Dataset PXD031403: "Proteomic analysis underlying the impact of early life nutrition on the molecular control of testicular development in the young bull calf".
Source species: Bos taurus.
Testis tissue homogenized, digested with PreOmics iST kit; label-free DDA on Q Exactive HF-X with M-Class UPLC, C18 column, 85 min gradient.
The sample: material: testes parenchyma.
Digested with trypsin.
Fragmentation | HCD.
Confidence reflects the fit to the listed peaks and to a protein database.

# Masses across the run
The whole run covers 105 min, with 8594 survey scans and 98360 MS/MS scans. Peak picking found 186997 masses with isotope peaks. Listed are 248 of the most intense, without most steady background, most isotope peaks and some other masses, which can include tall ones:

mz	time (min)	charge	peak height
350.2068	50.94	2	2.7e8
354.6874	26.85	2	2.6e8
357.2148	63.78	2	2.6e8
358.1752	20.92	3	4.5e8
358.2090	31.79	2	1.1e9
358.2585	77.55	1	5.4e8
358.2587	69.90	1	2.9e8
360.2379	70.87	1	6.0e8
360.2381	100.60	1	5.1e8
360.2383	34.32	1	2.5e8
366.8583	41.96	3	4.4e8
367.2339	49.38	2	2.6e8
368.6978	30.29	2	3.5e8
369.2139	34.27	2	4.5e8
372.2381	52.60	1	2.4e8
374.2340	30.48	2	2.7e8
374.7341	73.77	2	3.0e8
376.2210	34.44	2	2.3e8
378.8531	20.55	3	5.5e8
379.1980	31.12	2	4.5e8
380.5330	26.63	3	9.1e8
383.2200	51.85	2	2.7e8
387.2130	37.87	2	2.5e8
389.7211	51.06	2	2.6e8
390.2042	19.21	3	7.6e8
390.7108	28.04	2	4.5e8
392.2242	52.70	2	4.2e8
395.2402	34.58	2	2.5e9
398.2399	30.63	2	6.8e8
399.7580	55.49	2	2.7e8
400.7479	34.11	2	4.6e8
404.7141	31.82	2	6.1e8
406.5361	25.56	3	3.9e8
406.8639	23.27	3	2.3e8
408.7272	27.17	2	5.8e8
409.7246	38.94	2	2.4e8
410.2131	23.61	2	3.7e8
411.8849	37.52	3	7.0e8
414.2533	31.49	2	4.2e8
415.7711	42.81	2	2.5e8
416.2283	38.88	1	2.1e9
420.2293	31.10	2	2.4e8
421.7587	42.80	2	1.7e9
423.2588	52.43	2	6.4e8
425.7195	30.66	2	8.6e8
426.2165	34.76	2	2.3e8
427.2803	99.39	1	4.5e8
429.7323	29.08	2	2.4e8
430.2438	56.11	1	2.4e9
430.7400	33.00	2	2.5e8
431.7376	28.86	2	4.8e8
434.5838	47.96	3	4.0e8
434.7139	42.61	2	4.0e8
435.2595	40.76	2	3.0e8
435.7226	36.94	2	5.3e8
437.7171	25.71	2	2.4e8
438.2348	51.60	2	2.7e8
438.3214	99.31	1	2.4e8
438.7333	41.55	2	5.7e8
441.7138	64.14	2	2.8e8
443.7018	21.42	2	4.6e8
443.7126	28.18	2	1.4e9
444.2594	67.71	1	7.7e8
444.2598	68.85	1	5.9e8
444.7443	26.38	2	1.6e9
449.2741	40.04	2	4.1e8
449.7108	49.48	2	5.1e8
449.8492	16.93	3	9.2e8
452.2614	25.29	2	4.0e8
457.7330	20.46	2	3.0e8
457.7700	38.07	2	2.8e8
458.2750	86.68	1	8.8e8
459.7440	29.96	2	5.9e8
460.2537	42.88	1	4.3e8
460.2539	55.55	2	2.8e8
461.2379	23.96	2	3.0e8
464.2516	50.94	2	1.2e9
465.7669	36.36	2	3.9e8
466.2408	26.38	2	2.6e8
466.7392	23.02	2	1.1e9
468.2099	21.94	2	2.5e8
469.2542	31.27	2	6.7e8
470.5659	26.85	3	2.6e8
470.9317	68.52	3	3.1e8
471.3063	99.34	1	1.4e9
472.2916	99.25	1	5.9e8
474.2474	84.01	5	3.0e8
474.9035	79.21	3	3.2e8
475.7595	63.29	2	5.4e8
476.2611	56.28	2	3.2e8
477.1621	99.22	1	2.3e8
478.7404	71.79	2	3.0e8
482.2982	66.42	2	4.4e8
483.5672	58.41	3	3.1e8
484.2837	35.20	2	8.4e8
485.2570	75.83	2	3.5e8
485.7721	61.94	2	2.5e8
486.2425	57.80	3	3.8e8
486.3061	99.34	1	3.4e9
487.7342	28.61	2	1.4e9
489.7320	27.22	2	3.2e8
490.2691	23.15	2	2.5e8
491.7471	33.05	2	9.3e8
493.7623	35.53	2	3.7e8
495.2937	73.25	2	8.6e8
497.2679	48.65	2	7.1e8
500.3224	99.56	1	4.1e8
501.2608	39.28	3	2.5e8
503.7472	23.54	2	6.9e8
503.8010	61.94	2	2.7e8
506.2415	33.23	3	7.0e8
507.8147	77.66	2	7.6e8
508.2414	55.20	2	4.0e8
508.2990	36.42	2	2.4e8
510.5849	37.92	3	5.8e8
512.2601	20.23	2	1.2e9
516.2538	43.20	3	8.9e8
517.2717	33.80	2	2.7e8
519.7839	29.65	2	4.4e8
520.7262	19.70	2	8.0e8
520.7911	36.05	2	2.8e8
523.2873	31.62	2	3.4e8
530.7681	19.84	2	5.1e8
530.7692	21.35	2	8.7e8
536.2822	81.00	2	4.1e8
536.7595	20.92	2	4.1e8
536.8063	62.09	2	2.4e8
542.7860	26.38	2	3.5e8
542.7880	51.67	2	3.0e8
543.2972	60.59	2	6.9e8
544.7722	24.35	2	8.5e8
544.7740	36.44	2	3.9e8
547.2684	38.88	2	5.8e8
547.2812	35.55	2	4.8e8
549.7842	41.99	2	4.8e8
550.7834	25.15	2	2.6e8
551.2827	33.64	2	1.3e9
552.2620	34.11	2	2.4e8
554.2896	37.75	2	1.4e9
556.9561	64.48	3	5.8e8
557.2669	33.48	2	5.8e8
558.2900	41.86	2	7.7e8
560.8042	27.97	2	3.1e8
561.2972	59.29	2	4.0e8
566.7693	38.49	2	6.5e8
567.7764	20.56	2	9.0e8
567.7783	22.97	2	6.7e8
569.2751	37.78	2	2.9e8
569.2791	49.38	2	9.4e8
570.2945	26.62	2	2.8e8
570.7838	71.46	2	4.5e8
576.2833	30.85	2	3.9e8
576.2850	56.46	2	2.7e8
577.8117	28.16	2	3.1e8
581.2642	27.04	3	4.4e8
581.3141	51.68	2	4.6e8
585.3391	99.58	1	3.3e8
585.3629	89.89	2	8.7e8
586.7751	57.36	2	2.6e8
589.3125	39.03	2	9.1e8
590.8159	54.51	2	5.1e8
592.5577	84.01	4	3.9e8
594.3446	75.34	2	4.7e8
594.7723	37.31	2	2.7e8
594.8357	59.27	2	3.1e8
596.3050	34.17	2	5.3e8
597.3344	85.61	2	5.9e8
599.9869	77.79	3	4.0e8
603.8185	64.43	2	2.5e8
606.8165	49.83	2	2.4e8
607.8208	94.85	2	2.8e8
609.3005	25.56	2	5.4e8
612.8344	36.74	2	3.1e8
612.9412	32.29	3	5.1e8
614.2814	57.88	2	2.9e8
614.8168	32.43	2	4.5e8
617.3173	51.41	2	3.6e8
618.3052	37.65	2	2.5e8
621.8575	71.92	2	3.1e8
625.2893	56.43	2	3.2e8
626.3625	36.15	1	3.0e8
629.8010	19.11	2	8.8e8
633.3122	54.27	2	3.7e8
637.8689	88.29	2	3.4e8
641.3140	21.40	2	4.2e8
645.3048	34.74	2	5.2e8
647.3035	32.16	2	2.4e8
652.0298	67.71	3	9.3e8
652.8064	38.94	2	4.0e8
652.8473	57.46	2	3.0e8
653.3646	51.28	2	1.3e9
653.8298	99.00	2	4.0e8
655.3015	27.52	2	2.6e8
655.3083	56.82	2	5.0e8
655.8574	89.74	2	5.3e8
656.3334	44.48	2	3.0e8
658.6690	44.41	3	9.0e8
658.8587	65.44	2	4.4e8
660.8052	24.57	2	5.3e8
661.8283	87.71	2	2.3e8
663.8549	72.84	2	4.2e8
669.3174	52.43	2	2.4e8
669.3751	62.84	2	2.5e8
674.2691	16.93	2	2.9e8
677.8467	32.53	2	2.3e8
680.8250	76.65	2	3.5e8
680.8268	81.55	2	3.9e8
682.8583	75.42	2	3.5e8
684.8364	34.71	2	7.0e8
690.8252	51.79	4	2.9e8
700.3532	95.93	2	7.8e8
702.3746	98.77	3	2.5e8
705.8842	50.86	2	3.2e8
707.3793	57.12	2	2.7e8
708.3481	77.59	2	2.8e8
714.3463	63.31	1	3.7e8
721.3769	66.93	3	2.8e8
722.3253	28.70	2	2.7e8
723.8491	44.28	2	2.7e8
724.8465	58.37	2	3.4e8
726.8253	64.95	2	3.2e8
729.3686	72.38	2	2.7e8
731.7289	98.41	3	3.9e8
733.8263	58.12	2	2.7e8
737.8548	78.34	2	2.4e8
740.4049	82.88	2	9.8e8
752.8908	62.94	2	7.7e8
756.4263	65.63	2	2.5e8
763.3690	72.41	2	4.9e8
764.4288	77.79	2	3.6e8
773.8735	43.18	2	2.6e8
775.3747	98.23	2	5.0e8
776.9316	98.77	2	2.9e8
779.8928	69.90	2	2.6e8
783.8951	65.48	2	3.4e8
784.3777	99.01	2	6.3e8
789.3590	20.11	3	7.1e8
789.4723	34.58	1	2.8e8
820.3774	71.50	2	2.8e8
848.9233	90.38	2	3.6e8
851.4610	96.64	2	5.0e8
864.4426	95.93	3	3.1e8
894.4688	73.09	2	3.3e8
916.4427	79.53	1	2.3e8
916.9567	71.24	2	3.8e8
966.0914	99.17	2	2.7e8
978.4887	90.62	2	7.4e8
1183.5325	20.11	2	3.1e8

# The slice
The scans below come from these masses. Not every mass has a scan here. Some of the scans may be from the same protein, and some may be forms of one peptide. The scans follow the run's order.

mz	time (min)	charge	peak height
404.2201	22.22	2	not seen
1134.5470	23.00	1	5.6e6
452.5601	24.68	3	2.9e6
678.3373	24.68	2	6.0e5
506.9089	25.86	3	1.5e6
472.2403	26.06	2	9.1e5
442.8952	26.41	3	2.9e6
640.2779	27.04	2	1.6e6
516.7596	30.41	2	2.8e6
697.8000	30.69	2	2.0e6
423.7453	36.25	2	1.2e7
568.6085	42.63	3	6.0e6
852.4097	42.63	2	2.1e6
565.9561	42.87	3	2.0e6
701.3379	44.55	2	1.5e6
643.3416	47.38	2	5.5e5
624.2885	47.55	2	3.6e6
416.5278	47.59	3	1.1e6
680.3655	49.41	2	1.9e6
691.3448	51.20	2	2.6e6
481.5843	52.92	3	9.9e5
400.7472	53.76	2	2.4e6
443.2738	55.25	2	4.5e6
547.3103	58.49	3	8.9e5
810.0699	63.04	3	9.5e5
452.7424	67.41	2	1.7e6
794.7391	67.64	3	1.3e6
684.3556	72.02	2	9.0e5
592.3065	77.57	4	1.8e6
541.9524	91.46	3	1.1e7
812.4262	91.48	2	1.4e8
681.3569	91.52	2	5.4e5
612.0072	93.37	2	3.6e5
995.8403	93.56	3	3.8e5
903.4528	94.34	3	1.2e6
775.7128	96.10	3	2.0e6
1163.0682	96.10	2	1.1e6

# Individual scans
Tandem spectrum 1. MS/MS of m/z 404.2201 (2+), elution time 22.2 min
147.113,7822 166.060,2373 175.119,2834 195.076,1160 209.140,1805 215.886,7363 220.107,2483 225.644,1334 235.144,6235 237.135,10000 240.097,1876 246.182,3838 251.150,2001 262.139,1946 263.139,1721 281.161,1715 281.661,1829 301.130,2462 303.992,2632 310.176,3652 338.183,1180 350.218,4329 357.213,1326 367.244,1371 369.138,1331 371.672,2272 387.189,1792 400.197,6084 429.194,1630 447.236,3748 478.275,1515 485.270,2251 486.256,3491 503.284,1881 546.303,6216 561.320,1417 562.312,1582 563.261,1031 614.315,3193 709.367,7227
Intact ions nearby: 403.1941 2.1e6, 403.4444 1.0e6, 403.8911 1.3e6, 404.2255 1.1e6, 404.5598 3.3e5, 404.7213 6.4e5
Match: none found

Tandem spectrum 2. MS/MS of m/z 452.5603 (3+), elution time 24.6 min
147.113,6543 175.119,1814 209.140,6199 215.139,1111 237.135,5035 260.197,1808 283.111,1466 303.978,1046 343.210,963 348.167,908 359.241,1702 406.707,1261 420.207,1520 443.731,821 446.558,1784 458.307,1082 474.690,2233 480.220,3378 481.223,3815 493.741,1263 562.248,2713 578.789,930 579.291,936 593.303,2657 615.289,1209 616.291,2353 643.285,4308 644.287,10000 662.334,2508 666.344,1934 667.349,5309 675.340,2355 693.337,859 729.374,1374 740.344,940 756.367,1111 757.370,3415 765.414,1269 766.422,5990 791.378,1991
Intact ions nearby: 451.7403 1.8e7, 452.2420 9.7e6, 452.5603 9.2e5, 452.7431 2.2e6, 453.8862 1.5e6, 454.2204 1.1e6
Match: QAGLSSHLSGNER, probable
Protein: Transforming growth factor-beta-induced protein ig-h3 (TGFBI, P55906)
Annotated peaks:
y5	562.248
y6	675.340
y1	175.119
parent-H2O+++	446.558
y9++	493.741
y7++	406.707
y11++ isotope	579.291
y11++	578.789

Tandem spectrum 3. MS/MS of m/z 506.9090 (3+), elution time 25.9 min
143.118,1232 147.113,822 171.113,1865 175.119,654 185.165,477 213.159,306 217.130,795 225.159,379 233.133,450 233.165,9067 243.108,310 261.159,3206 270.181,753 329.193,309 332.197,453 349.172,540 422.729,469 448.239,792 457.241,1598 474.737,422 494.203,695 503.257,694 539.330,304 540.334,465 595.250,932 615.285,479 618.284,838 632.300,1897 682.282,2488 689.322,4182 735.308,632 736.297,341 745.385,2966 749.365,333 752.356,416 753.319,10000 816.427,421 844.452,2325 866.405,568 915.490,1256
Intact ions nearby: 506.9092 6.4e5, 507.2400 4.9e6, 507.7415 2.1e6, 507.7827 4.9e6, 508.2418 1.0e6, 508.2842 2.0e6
Match: ISHVM(+15.99)GEDSVVSDK, probable
Protein: Wings apart-like protein homolog (WAPL, E1BGC3)
Annotated peaks:
y1	147.113
y4	448.239
y3	349.172
y7	749.365
Further peaks fit a co-eluting peptide: FIASTGM(+15.99)DR (2+), giving y1 175.119, b2 261.159, b3 332.197, y4 494.203, y5 595.250, y6 682.282, y7 753.319, y8 866.405

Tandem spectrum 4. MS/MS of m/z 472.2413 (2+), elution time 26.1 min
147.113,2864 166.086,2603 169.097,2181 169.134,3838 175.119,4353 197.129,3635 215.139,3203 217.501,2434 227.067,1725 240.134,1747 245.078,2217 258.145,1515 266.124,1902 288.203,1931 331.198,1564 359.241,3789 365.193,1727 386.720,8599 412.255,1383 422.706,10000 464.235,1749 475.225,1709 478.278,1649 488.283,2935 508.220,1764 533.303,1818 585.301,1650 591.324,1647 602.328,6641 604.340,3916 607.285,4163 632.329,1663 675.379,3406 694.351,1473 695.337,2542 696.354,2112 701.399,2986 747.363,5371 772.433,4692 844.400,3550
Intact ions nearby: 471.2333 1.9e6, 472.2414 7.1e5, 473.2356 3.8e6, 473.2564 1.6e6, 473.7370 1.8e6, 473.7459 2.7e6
Match: VPDELQDK, confident
Protein: GRB10 interacting GYF protein 1 (GIGYF1, E1BAH0)
Annotated peaks:
y7++	422.706
y6	747.363
a2	169.134
b2	197.129
y7	844.400
y1	147.113
y5	632.329

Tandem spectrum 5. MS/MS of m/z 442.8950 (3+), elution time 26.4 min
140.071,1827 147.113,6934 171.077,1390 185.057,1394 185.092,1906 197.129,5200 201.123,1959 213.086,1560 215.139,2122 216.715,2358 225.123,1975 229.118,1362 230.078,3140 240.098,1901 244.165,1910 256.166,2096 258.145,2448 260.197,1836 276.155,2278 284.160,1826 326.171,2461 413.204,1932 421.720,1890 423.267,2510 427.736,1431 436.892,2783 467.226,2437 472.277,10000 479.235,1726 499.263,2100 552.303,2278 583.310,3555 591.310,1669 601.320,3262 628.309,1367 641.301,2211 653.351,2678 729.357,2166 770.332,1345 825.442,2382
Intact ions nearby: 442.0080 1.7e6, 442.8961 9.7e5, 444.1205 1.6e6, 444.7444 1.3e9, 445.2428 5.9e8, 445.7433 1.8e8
Match: QQLDLTEHQSK, confident
Protein: Golgin A3 (GOLGA3, A0AAA9SFD3)
Annotated peaks:
y1	147.113
parent-H2O+++	436.892
b4-H2O	467.226
y6	729.357
y4	499.263
y7-NH3++	413.204
b2-NH3	240.098
y7++	421.720
y8++	479.235
y5	628.309

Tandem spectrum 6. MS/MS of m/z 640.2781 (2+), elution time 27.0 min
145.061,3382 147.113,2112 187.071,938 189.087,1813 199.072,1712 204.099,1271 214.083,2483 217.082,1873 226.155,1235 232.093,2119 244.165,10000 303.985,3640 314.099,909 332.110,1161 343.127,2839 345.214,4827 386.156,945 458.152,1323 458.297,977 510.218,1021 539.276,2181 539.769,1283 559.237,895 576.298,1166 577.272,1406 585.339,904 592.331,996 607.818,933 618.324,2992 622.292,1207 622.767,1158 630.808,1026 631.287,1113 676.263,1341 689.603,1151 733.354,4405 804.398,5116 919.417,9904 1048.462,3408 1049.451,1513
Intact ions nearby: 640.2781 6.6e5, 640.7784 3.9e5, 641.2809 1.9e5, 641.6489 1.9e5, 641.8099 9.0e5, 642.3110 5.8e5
Match: SGSEDADC(+57.02)LTPK, confident
Protein: La-related protein 7 (LARP7, A0A3Q1LP50)
Annotated peaks:
y2	244.165
y8	919.417
y7	804.398
y3	345.214
y6	733.354
y9	1048.462
b2	145.061
y5	618.324
b4-H2O	343.127
b3-H2O	214.083
b3	232.093
y1	147.113
internal-SE	217.082
internal-SE-CO	189.087
internal-SE-H2O	199.072
b5-H2O	458.152
a3	204.099
y2-H2O	226.155
internal-SED	332.110
y4	458.297
internal-DA	187.071
internal-SED-H2O	314.099
y10-H2O++	559.237

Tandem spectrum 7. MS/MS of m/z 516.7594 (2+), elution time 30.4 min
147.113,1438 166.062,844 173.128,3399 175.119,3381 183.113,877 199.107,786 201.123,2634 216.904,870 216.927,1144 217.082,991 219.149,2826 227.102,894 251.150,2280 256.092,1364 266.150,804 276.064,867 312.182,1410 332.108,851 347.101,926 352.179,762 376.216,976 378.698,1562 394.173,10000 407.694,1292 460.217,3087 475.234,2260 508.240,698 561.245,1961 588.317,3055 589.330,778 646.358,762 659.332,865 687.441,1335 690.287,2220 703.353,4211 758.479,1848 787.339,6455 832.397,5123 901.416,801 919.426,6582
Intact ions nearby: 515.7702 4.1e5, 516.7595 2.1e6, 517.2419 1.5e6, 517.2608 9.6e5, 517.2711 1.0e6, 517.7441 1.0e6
Match: LSEDLYHR, confident
Protein: Hexosyltransferase (CHPF, E1BMM8)
Annotated peaks:
y7	919.426
y6	832.397
y5	703.353
a2	173.128
y1	175.119
y7++	460.217
b2	201.123
y2	312.182
y6-H2O++	407.694
internal-SE	217.082
b2-H2O	183.113
internal-SED	332.108
y7-H2O	901.416
y5++	352.179
parent-NH3++	508.240

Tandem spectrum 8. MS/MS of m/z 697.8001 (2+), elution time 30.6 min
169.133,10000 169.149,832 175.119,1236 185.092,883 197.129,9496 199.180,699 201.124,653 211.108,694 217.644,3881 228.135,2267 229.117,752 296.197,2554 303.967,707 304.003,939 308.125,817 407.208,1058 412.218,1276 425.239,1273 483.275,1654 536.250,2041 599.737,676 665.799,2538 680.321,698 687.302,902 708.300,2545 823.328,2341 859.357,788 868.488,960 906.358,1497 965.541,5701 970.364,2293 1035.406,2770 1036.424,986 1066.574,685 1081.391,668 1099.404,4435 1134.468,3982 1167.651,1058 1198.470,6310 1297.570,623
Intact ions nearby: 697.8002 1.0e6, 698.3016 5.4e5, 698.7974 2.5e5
Match: PVVEM(+15.99)DGDEMTR, confident
Protein: Isocitrate dehydrogenase [NADP], mitochondrial (IDH2, Q04467)
Annotated peaks:
a2	169.133
b2	197.129
y10	1198.470
y9	1099.404
y10-CH4SO	1134.468
y9-CH4SO	1035.406
b3	296.197
y6	708.300
parent-CH4SO++	665.799
y7	823.328
y8	970.364
y4	536.250
y8-CH4SO	906.358
b4	425.239
y1	175.119
y3	407.208
b6	687.302
b8	859.357
internal-VE	229.117
internal-VE-H2O	211.108
y10++	599.737
y9-H2O	1081.391
internal-VE-CO	201.124

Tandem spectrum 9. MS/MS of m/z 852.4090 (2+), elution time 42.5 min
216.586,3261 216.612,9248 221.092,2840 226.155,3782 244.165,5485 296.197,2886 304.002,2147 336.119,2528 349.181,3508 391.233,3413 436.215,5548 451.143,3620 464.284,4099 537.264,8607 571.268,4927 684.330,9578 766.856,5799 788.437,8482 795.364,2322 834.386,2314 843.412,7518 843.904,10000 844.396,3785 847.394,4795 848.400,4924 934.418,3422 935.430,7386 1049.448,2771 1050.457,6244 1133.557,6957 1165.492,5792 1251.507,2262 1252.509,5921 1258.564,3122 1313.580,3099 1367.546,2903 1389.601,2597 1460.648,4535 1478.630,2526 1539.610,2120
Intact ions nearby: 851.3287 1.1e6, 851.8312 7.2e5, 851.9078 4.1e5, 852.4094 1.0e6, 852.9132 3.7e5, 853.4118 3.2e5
Match: KPTEDPTNDTVDFPK, probable
Protein: Catenin delta 1 (CTNND1, A0ABI0NUK1)
Annotated peaks:
parent-NH3++	843.904
parent-H2O++	843.412
y10	1133.557
y2	244.165
b5	571.268
b13	1460.648
b2	226.155
y3	391.233
b12	1313.580
Further peaks fit a co-eluting peptide: YGDDSDDSYFTSSSR (2+), giving b2 221.092, b3 336.119, y3 349.181, y4 436.215, b4 451.143, y5 537.264, y6 684.330, y7 847.394, y8 934.418, y9 1049.448, y11 1251.507

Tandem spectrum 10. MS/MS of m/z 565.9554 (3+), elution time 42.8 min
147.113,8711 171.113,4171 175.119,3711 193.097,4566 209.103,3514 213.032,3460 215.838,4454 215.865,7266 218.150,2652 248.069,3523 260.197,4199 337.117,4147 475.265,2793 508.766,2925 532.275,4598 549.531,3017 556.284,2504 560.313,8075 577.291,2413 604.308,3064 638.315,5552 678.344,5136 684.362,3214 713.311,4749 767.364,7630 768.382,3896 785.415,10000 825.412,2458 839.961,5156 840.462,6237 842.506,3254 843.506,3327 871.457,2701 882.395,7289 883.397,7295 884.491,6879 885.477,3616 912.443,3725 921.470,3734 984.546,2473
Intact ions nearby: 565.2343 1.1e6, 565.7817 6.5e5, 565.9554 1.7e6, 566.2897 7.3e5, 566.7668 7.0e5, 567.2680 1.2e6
Match: TPEDAQAVVTAHSEIK, probable
Protein: La-related protein 7 (LARP7, A0A3Q1LP50)
Annotated peaks:
y7	785.415
y1	147.113
y8	884.491
b7	713.311
y15+++	532.275
y2	260.197
a2	171.113
y7-NH3	768.382
y6	684.362
Further peaks fit a co-eluting peptide: GYSFTTTAER (2+), giving y1 175.119, y5 577.291, y6 678.344, y7 825.412, y8 912.443

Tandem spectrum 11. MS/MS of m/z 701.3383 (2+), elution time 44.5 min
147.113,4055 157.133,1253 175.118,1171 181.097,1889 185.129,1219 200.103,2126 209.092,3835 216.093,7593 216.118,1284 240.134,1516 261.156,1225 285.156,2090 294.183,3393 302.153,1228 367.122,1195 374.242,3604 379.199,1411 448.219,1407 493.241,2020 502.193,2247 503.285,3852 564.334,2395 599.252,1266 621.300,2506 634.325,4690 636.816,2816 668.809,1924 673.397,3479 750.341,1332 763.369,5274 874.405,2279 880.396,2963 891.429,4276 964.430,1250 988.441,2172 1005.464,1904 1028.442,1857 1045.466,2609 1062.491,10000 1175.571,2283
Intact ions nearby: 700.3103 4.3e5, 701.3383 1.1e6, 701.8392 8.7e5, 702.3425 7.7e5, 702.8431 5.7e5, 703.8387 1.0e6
Match: EPIGNQEMENLK, confident
Protein: Golgin A3 (GOLGA3, A0AAA9SFD3)
Annotated peaks:
y9	1062.491
y6	763.369
y5	634.325
y7	891.429
y1	147.113
y4	503.285
b2-H2O	209.092
y3	374.242
y11++	636.816
y9-NH3	1045.466
b6-H2O	621.300
y10	1175.571
y7-NH3	874.405
y8-NH3	988.441
internal-IGN	285.156
b5-H2O	493.241
y8	1005.464
b9	1028.442
b4-H2O	379.199
b7-H2O	750.341

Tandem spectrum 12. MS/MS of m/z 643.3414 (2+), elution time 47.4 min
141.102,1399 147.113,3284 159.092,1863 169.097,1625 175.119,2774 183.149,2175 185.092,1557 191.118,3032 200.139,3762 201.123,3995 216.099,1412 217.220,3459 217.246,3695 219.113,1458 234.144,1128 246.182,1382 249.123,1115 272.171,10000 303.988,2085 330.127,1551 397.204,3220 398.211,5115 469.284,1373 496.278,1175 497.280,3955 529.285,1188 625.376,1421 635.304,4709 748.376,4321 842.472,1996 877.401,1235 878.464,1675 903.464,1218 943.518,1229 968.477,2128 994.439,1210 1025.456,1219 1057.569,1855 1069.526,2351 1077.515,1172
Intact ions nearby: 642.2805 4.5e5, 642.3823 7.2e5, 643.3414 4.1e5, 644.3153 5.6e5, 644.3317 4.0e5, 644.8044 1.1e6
Match: DLNTSLHLASSK, probable
Protein: Ankyrin repeat domain 44 (ANKRD44, A0ABI0P6T0)
Annotated peaks:
a2	201.123
y1	147.113
y8	842.472
y10	1057.569
y9	943.518
y10++	529.285
y2	234.144

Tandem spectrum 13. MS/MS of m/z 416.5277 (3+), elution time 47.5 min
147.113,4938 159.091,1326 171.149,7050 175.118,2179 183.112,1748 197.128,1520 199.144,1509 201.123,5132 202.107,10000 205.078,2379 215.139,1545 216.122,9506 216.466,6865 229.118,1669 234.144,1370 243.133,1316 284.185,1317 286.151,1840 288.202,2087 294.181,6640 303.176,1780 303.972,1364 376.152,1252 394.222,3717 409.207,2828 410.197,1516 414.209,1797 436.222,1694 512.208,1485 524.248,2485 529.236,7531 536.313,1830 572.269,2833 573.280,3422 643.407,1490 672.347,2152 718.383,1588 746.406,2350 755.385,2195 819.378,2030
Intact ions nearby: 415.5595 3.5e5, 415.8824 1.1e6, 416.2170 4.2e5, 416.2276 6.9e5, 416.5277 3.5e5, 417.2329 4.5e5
Match: REQDFYDFK, confident
Protein: Glutathione peroxidase 7 (GPX7, A6QLY2)
Annotated peaks:
b4	529.236
y2	294.181
y1	147.113
y4	572.269
y3	409.207
b2	286.151
b3	414.209
b4-NH3	512.208

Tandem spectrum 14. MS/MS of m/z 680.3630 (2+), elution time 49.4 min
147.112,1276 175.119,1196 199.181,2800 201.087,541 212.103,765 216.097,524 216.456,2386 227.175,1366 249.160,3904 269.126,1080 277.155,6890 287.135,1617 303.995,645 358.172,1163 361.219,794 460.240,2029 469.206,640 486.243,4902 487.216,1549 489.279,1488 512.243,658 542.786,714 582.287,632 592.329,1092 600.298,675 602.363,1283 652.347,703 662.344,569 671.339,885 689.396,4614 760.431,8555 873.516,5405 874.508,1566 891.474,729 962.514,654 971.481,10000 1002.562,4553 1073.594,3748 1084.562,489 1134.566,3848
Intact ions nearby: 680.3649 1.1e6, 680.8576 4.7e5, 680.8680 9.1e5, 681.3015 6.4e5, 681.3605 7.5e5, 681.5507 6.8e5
Match: ASQAEIASLQSVR, confident
Protein: Golgin A3 (GOLGA3, A0AAA9SFD3)
Annotated peaks:
y7	760.431
y8	873.516
y6	689.396
y9	1002.562
y10	1073.594
b3	287.135
b5	487.216
y4	489.279
y5	602.363
y1	175.119
b4	358.172
y11-H2O++	592.329
b3-H2O	269.126
b7	671.339
y3	361.219
b6	600.298
b5-H2O	469.206
b6-H2O	582.287
internal-AE	201.087
internal-SQ	216.097

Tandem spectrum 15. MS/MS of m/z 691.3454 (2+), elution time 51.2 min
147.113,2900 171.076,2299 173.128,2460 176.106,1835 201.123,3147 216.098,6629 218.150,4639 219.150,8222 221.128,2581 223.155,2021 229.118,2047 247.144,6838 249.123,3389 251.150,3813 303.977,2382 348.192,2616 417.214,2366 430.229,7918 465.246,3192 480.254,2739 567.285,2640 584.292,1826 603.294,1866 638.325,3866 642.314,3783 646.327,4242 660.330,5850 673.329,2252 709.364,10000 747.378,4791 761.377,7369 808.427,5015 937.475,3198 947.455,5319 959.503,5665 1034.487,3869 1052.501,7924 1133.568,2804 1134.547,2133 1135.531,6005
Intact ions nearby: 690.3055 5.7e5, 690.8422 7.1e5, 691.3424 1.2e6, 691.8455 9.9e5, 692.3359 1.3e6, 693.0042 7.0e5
Match: SGALDEVAAYQTR via the M+1 peak, confident
Protein: Androgen receptor (AR, A0A3Q1M5F4)
Annotated peaks:
y6	709.364
y9	1052.501
b3	216.098
y7	808.427
y9-H2O	1034.487
y5	638.325
y8	937.475
y4	567.285

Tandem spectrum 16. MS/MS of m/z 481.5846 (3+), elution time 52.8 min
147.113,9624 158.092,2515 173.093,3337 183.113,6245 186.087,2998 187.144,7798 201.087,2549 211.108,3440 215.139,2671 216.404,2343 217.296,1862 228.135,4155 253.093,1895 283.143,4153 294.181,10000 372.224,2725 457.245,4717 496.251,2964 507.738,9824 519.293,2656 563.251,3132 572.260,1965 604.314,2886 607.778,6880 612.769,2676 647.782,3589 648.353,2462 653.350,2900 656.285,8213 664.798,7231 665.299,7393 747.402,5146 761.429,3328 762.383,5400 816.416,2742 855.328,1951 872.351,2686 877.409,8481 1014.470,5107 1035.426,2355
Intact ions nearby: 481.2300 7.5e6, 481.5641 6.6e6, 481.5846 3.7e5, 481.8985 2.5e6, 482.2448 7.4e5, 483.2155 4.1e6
Match: HSSALPFETAQVR, possible
Protein: Deoxyhypusine synthase (DHPS, Q6EWQ6), if the peptide is right
Annotated peaks:
b5	496.251
y12++	653.350
y1-NH3	158.092
Further peaks fit a co-eluting peptide: LNAEHDGTFYFK (3+), giving y1 147.113, b2 228.135, y2 294.181, y3 457.245, y4 604.314, y6 762.383, y7 877.409, y8 1014.470

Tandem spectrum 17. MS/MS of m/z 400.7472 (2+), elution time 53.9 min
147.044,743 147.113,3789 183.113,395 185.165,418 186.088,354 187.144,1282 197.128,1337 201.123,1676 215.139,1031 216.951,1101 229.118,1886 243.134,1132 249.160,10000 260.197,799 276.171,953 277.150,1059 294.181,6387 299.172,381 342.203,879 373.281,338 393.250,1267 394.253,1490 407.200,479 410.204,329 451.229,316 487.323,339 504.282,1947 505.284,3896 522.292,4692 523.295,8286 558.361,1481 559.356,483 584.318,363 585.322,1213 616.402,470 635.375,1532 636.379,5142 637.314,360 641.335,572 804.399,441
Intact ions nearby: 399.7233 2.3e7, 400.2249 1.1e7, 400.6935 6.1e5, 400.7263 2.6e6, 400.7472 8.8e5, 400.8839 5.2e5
Match: ELANILK, probable; EIANIIK, unlikely
These differ only by I and L, which have the same mass.
Protein: Transforming growth factor-beta-induced protein ig-h3 (TGFBI, P55906) (or a close relative)
Annotated peaks (best match):
y1	147.113
y5	558.361
b2	243.134
a2	215.139
y2	260.197
internal-LAN	299.172
y4	487.323
y3	373.281
b4-H2O	410.204

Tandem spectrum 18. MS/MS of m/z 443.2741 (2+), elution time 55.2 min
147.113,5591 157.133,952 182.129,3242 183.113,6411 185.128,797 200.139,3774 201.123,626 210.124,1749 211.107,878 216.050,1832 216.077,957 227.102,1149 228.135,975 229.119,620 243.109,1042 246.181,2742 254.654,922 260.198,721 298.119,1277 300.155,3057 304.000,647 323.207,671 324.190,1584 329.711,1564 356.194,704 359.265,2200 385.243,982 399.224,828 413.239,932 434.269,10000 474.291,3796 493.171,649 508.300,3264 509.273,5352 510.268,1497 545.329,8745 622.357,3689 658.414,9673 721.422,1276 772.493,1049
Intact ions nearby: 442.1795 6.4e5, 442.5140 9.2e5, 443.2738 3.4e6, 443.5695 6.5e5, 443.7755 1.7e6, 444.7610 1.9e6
Match: QVLADIVK, confident
Protein: La-related protein 7 (LARP7, A0A3Q1LP50)
Annotated peaks:
parent-H2O++	434.269
y6	658.414
y5	545.329
y1	147.113
b5-H2O	509.273
y4	474.291
a2	200.139
b6-H2O	622.357
internal-LAD	300.155
y2	246.181
y3	359.265
b2-H2O	210.124
b3-NH3	324.190
y6++	329.711
b7-H2O	721.422
b2	228.135
internal-LA-CO	157.133
internal-LADI	413.239
b2-NH3	211.107
internal-VLAD	399.224
internal-LA	185.128
b3-H2O	323.207
internal-DI-CO	201.123
internal-DI	229.119

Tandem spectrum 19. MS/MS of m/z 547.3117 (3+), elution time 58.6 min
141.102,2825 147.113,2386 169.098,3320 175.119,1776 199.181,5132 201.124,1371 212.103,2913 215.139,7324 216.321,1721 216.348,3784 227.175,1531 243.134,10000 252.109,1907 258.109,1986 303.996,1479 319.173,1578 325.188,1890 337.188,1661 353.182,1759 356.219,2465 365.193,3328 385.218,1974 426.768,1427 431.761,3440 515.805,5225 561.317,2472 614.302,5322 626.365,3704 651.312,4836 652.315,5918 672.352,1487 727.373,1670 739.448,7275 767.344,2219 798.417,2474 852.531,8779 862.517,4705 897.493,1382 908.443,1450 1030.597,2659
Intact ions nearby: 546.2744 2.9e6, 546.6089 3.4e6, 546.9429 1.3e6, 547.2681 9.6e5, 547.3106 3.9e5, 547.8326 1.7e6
Match: EGALAPAPAPSLHAPLK, probable
Protein: Zinc finger BED-type containing 3 (ZBED3, A0A3Q1LV58)
Annotated peaks:
y10++	515.805
y8	862.517
y13-H2O++	626.365
y8++	431.761
y10	1030.597
y1	147.113
b3	258.109
b4-H2O	353.182

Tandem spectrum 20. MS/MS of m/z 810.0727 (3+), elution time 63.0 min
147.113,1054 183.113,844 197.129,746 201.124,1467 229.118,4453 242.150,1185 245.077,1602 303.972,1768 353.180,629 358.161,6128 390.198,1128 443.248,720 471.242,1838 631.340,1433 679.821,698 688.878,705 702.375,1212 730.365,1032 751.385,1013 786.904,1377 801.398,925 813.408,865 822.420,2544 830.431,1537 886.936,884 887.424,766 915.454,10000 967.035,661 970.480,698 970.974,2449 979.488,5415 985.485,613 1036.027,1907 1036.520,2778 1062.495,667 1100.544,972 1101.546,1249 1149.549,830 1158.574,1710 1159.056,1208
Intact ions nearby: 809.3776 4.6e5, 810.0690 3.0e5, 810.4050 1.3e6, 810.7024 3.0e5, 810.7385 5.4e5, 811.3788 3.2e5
Match: LDELQGEAASREDAIQALQNEK, confident
Protein: Golgin A3 (GOLGA3, A0AAA9SFD3)
Annotated peaks:
y17++	915.454
b3	358.161
y18++	979.488
b2	229.118
y19++ isotope	1036.520
y15++	822.420
y18-NH3++	970.974
y19++	1036.027
b4	471.242
internal-DE	245.077
y7	830.431
a2	201.124
y5	631.340
y14++	786.904
y6	702.375
internal-LQ	242.150
y3	390.198
y1	147.113
y13++	751.385
y20++	1100.544
y16++	886.936
y7-NH3	813.408
y21-NH3++	1149.549
a4	443.248
y18-H2O++	970.480

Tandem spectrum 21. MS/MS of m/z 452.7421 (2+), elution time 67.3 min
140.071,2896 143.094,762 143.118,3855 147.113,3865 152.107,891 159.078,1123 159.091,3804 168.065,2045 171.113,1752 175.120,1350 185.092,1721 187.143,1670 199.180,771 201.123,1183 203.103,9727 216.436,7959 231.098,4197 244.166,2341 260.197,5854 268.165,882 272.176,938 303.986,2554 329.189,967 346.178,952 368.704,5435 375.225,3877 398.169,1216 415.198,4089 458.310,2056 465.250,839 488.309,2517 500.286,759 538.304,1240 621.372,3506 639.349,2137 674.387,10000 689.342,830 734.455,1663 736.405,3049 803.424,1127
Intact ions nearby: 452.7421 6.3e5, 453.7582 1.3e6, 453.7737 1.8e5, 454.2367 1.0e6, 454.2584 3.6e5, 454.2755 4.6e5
Match: TEWLDLK, confident
Protein: La-related protein 7 (LARP7, A0A3Q1LP50)
Annotated peaks:
y5	674.387
a2	203.103
y2	260.197
b2	231.098
internal-WLD	415.198
y3	375.225
y1	147.113
imm(W)	159.091
y4	488.309
y6	803.424

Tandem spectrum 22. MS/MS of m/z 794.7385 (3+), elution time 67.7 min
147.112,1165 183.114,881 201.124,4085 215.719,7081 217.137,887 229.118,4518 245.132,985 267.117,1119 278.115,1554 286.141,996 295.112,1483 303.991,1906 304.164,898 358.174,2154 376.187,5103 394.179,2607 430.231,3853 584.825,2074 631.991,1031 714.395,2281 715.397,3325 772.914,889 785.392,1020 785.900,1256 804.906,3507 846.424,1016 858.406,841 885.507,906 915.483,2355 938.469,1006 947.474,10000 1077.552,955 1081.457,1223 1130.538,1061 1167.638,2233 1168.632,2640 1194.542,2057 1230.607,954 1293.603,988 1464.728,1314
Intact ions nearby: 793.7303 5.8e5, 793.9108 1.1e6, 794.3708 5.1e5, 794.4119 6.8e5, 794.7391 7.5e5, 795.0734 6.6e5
Match: EVFLPSTPGLGM(+15.99)HVEVKDPEGK, probable
Protein: TMED4 protein (TMED4, A4FV10)
Annotated peaks:
y18++	947.474
b3	376.187
b2	229.118
a2	201.124
y4	430.231
y15++	804.906
b3-H2O	358.174
y1	147.112
b16-H2O++	846.424
y18-H2O++	938.469
internal-PST	286.141
y20++	1077.552

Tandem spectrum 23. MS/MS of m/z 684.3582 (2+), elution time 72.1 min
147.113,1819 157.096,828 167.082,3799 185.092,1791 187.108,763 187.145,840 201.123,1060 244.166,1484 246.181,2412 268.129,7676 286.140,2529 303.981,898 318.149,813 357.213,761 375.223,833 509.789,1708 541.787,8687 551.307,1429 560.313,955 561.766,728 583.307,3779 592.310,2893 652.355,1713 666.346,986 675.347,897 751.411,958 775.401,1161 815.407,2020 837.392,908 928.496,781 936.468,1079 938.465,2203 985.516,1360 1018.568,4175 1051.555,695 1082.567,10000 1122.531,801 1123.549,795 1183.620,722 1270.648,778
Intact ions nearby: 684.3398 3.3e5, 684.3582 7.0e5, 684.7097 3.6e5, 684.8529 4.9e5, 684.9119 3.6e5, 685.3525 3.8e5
Match: PSTPGLGM(+15.99)HVEVK, probable
Protein: TMED4 protein (TMED4, A4FV10)
Annotated peaks:
y10	1082.567
y10++	541.787
b3-H2O	268.129
y10-CH4SO	1018.568
b2-H2O	167.082
y11-H2O++	583.307
y11++	592.310
b3	286.140
y2	246.181
y7	815.407
y1	147.113
b2	185.092
parent-CH4SO++	652.355
y10-CH4SO++	509.789
y9	985.516
y7-CH4SO	751.411
y11-CH4SO++	560.313
parent-H2O++	675.347
y3	375.223
a2	157.096
internal-LGM(+15.99)	318.149
b11	1122.531
y8	928.496
y12	1270.648
y3-H2O	357.213
b11++	561.766
y11	1183.620

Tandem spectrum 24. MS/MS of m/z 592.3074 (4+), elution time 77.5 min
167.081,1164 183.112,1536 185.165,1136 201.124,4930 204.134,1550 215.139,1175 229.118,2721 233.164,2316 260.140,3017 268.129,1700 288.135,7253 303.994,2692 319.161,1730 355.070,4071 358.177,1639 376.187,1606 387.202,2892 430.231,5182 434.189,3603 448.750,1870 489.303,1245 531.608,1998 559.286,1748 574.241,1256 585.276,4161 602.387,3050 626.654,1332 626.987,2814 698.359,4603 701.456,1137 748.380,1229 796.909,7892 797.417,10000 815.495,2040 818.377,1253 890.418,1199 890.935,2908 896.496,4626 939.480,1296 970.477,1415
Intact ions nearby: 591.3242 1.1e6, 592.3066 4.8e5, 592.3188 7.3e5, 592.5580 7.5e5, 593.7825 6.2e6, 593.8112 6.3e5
Against scan 22, this peptide measures about 15.99 Da lighter. Shared peaks include that scan's b2, b3 and y4. Moved by the same mass, divided by the ion's charge: that scan's y15++ to 796.909, y18++ to 939.480.
Match: EVFLPSTPGLGMHVEVKDPEGK, probable
Protein: TMED4 protein (TMED4, A4FV10)
Annotated peaks:
y15++ isotope	797.417
y15++	796.909
y4	430.231
a2	201.124
y17++	890.935
y18+++ isotope	626.987
b2	229.118
y15+++	531.608
b3-H2O	358.177
b3	376.187
y2	204.134
y18+++	626.654
y18++	939.480
y14++	748.380

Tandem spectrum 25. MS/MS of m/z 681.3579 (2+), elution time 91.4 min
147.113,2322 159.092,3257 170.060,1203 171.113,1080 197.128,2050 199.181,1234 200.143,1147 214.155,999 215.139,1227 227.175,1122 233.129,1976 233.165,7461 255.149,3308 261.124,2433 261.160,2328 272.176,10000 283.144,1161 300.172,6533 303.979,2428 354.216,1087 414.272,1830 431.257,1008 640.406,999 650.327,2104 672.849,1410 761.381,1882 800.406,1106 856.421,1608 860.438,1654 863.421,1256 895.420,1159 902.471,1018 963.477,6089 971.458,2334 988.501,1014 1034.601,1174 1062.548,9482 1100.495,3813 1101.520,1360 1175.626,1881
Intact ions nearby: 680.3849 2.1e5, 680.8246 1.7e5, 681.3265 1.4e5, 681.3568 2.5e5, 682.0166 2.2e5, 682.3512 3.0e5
Match: WLVYEQEGPLK, confident
Protein: Phosphatidylethanolamine-binding protein 1 (PEBP1, P13696)
Annotated peaks:
a2	272.176
y9	1062.548
b2	300.172
y8	963.477
imm(W)	159.092
y1	147.113
y10	1175.626
y4	414.272
parent-NH3++	672.849
y7	800.406

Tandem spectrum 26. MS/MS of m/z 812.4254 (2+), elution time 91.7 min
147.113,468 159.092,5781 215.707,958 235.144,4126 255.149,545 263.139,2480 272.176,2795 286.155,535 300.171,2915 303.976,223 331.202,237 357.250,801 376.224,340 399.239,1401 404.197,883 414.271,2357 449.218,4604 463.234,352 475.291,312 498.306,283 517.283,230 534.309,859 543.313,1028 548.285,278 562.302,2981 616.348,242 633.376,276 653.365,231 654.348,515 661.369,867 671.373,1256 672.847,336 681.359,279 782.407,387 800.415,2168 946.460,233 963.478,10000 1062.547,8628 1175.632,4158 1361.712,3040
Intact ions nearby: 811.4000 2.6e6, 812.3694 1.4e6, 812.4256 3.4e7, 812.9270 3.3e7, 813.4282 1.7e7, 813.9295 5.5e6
Relative to scan 25, this peptide measures about 262.13 Da heavier. The peaks in common include that scan's y1, y4, y7, y8, y9 and y10. Moved by the same mass: scan 25's b2 to 562.302 (b4 here).
Match: YVWLVYEQEGPLK, confident
Protein: Phosphatidylethanolamine-binding protein 1 (PEBP1, P13696)
Annotated peaks:
y8	963.478
y9	1062.547
imm(W)	159.092
b3	449.218
y10	1175.632
a2	235.144
y11	1361.712
b4	562.302
internal-WL	300.171
internal-WL-CO	272.176
b2	263.139
y4	414.271
y7	800.415
internal-VWL	399.239
y6	671.373
y5	543.313
b5	661.369
a4	534.309
y3	357.250
internal-VW	286.155
y6-NH3	654.348
y1	147.113
y7-H2O	782.407
internal-LVY	376.224
y11-NH3++	672.847
internal-VWLV	498.306
y11++	681.359
a5	633.376
y8-NH3	946.460
y6-H2O	653.365

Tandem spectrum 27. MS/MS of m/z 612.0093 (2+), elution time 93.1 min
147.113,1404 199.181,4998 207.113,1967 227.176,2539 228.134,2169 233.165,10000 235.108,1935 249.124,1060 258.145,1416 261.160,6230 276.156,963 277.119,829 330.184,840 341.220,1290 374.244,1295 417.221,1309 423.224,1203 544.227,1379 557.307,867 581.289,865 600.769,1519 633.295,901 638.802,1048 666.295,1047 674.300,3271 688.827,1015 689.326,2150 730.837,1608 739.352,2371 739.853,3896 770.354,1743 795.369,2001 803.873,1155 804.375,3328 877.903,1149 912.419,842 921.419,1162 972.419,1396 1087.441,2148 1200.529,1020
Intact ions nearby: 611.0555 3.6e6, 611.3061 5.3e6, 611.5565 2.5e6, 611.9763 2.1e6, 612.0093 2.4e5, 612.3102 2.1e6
Match: no reliable match
Several fragments fit a peptide of similar m/z: ILFIFIDSDHTDNQR (3+), giving b2 227.176, b3 374.244, y3 417.221, y5 633.295, y6 770.354, y8 972.419, y9 1087.441, y10 1200.529

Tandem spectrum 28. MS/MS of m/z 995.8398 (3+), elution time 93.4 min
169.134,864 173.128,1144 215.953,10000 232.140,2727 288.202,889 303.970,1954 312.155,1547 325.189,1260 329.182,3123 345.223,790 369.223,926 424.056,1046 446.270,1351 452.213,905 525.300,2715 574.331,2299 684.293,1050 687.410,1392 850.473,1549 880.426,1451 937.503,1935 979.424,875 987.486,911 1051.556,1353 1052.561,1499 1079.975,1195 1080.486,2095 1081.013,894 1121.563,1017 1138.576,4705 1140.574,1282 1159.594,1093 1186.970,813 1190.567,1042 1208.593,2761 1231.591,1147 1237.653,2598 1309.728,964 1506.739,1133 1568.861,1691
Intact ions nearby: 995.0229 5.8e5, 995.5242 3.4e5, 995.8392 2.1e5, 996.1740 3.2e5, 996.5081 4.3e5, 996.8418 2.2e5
Match: TVQPVPM(+15.99)GPDGLPVDASAVSNSYIQTLGR, probable
Protein: Catenin delta 1 (CTNND1, A0ABI0NUK1)
Annotated peaks:
y10	1138.576
b3	329.182
b12	1208.593
y2	232.140
b5	525.300
y11	1237.653
y5	574.331
y8	937.503
y7	850.473
b3-NH3	312.155
y9 isotope	1052.561
y6	687.410
y9	1051.556
y4	446.270
a2	173.128
b12-H2O	1190.567
y10-NH3	1121.563
y3	345.223

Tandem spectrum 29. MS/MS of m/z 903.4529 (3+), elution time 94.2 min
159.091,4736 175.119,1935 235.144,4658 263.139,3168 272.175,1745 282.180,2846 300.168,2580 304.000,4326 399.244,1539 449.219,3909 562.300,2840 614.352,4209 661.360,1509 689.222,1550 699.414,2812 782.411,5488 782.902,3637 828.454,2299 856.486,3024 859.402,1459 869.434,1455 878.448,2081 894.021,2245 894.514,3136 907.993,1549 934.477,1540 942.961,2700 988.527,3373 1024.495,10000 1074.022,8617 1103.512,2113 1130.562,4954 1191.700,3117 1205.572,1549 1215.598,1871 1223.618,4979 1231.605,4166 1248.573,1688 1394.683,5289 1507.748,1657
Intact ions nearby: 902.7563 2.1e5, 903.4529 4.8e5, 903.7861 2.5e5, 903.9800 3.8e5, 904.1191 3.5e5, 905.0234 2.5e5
Compared with scan 26, the neutral mass is about 1084.50 Da heavier. Recurring here: that scan's b2, b3, b4 and b5. Shifted by that mass, divided by the ion's charge: scan 26's y1 to 1231.605 (y10 here), y11++ to 1223.618 (y20++ here).
Match: YVWLVYEQEGPLKC(+57.02)DEPILSNR, confident
Protein: Phosphatidylethanolamine-binding protein 1 (PEBP1, P13696)
Annotated peaks:
y17++	1024.495
y18++	1074.022
y20++	1223.618
y19++	1130.562
imm(W)	159.091
a2	235.144
y10	1231.605
b3	449.219
b2	263.139
b4	562.300
y6	699.414
y16++	942.961
internal-WL	300.168
y7	828.454
y9	1103.512
y15++	878.448
y1	175.119
internal-WL-CO	272.175
b5	661.360
y15-H2O++	869.434

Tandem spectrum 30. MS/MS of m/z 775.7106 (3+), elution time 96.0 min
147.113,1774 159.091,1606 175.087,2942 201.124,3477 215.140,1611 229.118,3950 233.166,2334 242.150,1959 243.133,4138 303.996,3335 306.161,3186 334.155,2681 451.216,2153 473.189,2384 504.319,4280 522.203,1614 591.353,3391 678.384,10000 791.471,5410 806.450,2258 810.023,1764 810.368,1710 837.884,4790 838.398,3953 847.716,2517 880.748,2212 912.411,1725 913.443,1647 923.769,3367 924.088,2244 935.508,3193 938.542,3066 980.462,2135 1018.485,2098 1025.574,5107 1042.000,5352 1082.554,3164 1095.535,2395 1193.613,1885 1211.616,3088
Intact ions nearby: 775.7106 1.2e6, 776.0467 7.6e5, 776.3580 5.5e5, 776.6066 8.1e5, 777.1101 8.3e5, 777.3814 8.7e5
Match: VEDEVNSGVGQDASFLSSPFLK, probable
Protein: Solute carrier family 35 member A4 (SLC35A4, A0A452DK75)
Annotated peaks:
y6	678.384
y7	791.471
y9	1025.574
y4	504.319
b2	229.118
a2	201.124
y5	591.353
y11	1211.616
y8	938.542
b4	473.189
y11-H2O	1193.613
y1	147.113
b9-NH3	912.411

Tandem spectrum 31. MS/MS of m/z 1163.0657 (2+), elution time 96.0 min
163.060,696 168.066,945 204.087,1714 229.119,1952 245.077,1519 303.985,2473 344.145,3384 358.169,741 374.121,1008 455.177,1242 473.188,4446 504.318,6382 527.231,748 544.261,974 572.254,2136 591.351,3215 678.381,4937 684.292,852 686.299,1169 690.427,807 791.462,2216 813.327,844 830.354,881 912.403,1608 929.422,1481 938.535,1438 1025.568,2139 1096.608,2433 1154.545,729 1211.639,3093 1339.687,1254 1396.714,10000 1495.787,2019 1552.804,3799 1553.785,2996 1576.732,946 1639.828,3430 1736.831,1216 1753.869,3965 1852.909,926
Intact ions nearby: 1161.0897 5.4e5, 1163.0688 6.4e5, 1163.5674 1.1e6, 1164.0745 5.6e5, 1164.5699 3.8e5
Same neutral mass as scan 30, in a different charge state and at about the same time. Recurring here: that scan's b4, y4, y5, y6, y7, y8, y9 and y11.
Match: VEDEVNSGVGQDASFLSSPFLK, confident
Protein: Solute carrier family 35 member A4 (SLC35A4, A0A452DK75)
Annotated peaks:
y13	1396.714
y4	504.318
y6	678.381
b4	473.188
y17	1753.869
y15	1552.804
y16	1639.828
b3	344.145
y5	591.351
y11	1211.639
y10	1096.608
y7	791.462
y9	1025.568
b5	572.254
y14	1495.787
b2	229.119
b9-NH3	912.403
internal-ED	245.077
b9	929.422
y8	938.535
y12	1339.687
b4-H2O	455.177
y17-NH3	1736.831
b6	686.299
internal-EDE	374.121
a5	544.261
b8	830.354
b8-NH3	813.327
internal-VNSG	358.169
parent-NH3++	1154.545

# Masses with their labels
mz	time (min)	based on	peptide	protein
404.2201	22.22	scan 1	unknown	-
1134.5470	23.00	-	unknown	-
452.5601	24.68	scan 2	QAGLSSHLSGNER	TGFBI
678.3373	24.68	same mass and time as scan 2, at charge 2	QAGLSSHLSGNER	TGFBI
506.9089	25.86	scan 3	ISHVM(+15.99)GEDSVVSDK	WAPL
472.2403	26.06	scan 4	VPDELQDK	GIGYF1
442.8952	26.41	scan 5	QQLDLTEHQSK	GOLGA3
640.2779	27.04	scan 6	SGSEDADC(+57.02)LTPK	LARP7
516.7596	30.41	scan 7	LSEDLYHR	CHPF
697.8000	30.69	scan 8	PVVEM(+15.99)DGDEMTR	IDH2
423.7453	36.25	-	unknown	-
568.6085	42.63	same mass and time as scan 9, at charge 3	KPTEDPTNDTVDFPK	CTNND1
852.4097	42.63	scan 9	KPTEDPTNDTVDFPK	CTNND1
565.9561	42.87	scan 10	TPEDAQAVVTAHSEIK	LARP7
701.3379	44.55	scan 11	EPIGNQEMENLK	GOLGA3
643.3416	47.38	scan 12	DLNTSLHLASSK	ANKRD44
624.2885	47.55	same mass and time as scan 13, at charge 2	REQDFYDFK	GPX7
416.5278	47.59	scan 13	REQDFYDFK	GPX7
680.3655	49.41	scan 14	ASQAEIASLQSVR	GOLGA3
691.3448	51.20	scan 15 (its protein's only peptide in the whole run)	SGALDEVAAYQTR via the M+1 peak	Androgen receptor (A0A3Q1M5F4) (rests on one peptide)
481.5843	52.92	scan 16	HSSALPFETAQVR (uncertain)	DHPS, if the peptide is right
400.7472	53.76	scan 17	ELANILK	TGFBI (or a close relative)
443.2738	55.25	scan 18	QVLADIVK	LARP7
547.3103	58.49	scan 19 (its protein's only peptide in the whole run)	EGALAPAPAPSLHAPLK	ZBED3 (rests on one peptide)
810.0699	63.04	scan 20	LDELQGEAASREDAIQALQNEK	GOLGA3
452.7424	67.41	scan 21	TEWLDLK	LARP7
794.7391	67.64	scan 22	EVFLPSTPGLGM(+15.99)HVEVKDPEGK	TMED4
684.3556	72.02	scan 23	PSTPGLGM(+15.99)HVEVK	TMED4
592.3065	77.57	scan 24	EVFLPSTPGLGMHVEVKDPEGK	TMED4
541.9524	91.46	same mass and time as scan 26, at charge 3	YVWLVYEQEGPLK	PEBP1
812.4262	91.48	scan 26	YVWLVYEQEGPLK	PEBP1
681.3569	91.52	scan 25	WLVYEQEGPLK	PEBP1
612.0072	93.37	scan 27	unknown	-
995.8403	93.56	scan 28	TVQPVPM(+15.99)GPDGLPVDASAVSNSYIQTLGR	CTNND1
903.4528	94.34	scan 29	YVWLVYEQEGPLKC(+57.02)DEPILSNR	PEBP1
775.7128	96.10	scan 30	VEDEVNSGVGQDASFLSSPFLK	SLC35A4
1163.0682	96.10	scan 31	VEDEVNSGVGQDASFLSSPFLK	SLC35A4

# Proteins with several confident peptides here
- Scans 2 and 17: 2 peptides of Transforming growth factor-beta-induced protein ig-h3 (TGFBI, P55906). These scans cover residues 397-409 and 564-570 of its 683 residues. 1 of the peptides could also come from a close relative.
- Scans 5, 11, 14 and 20: 4 peptides of Golgin A3 (GOLGA3, A0AAA9SFD3). These scans cover residues 552-564, 743-764, 1268-1279 and 1294-1304 of its 1496 residues.
- Scans 6, 10, 18 and 21: 4 peptides of La-related protein 7 (LARP7, A0A3Q1LP50). These scans cover residues 31-38, 295-306, 379-385 and 495-510 of its 578 residues.
- Scans 9 and 28: 2 peptides of Catenin delta 1 (CTNND1, A0ABI0NUK1). These scans cover residues 152-180 and 628-642 of its 983 residues.
- Scans 22, 23 and 24: 2 peptides of TMED4 protein (TMED4, A4FV10). These scans cover residues 80-101 of its 241 residues.
- Scans 25, 26 and 29: 3 peptides of Phosphatidylethanolamine-binding protein 1 (PEBP1, P13696). These scans cover residues 120-141 of its 187 residues.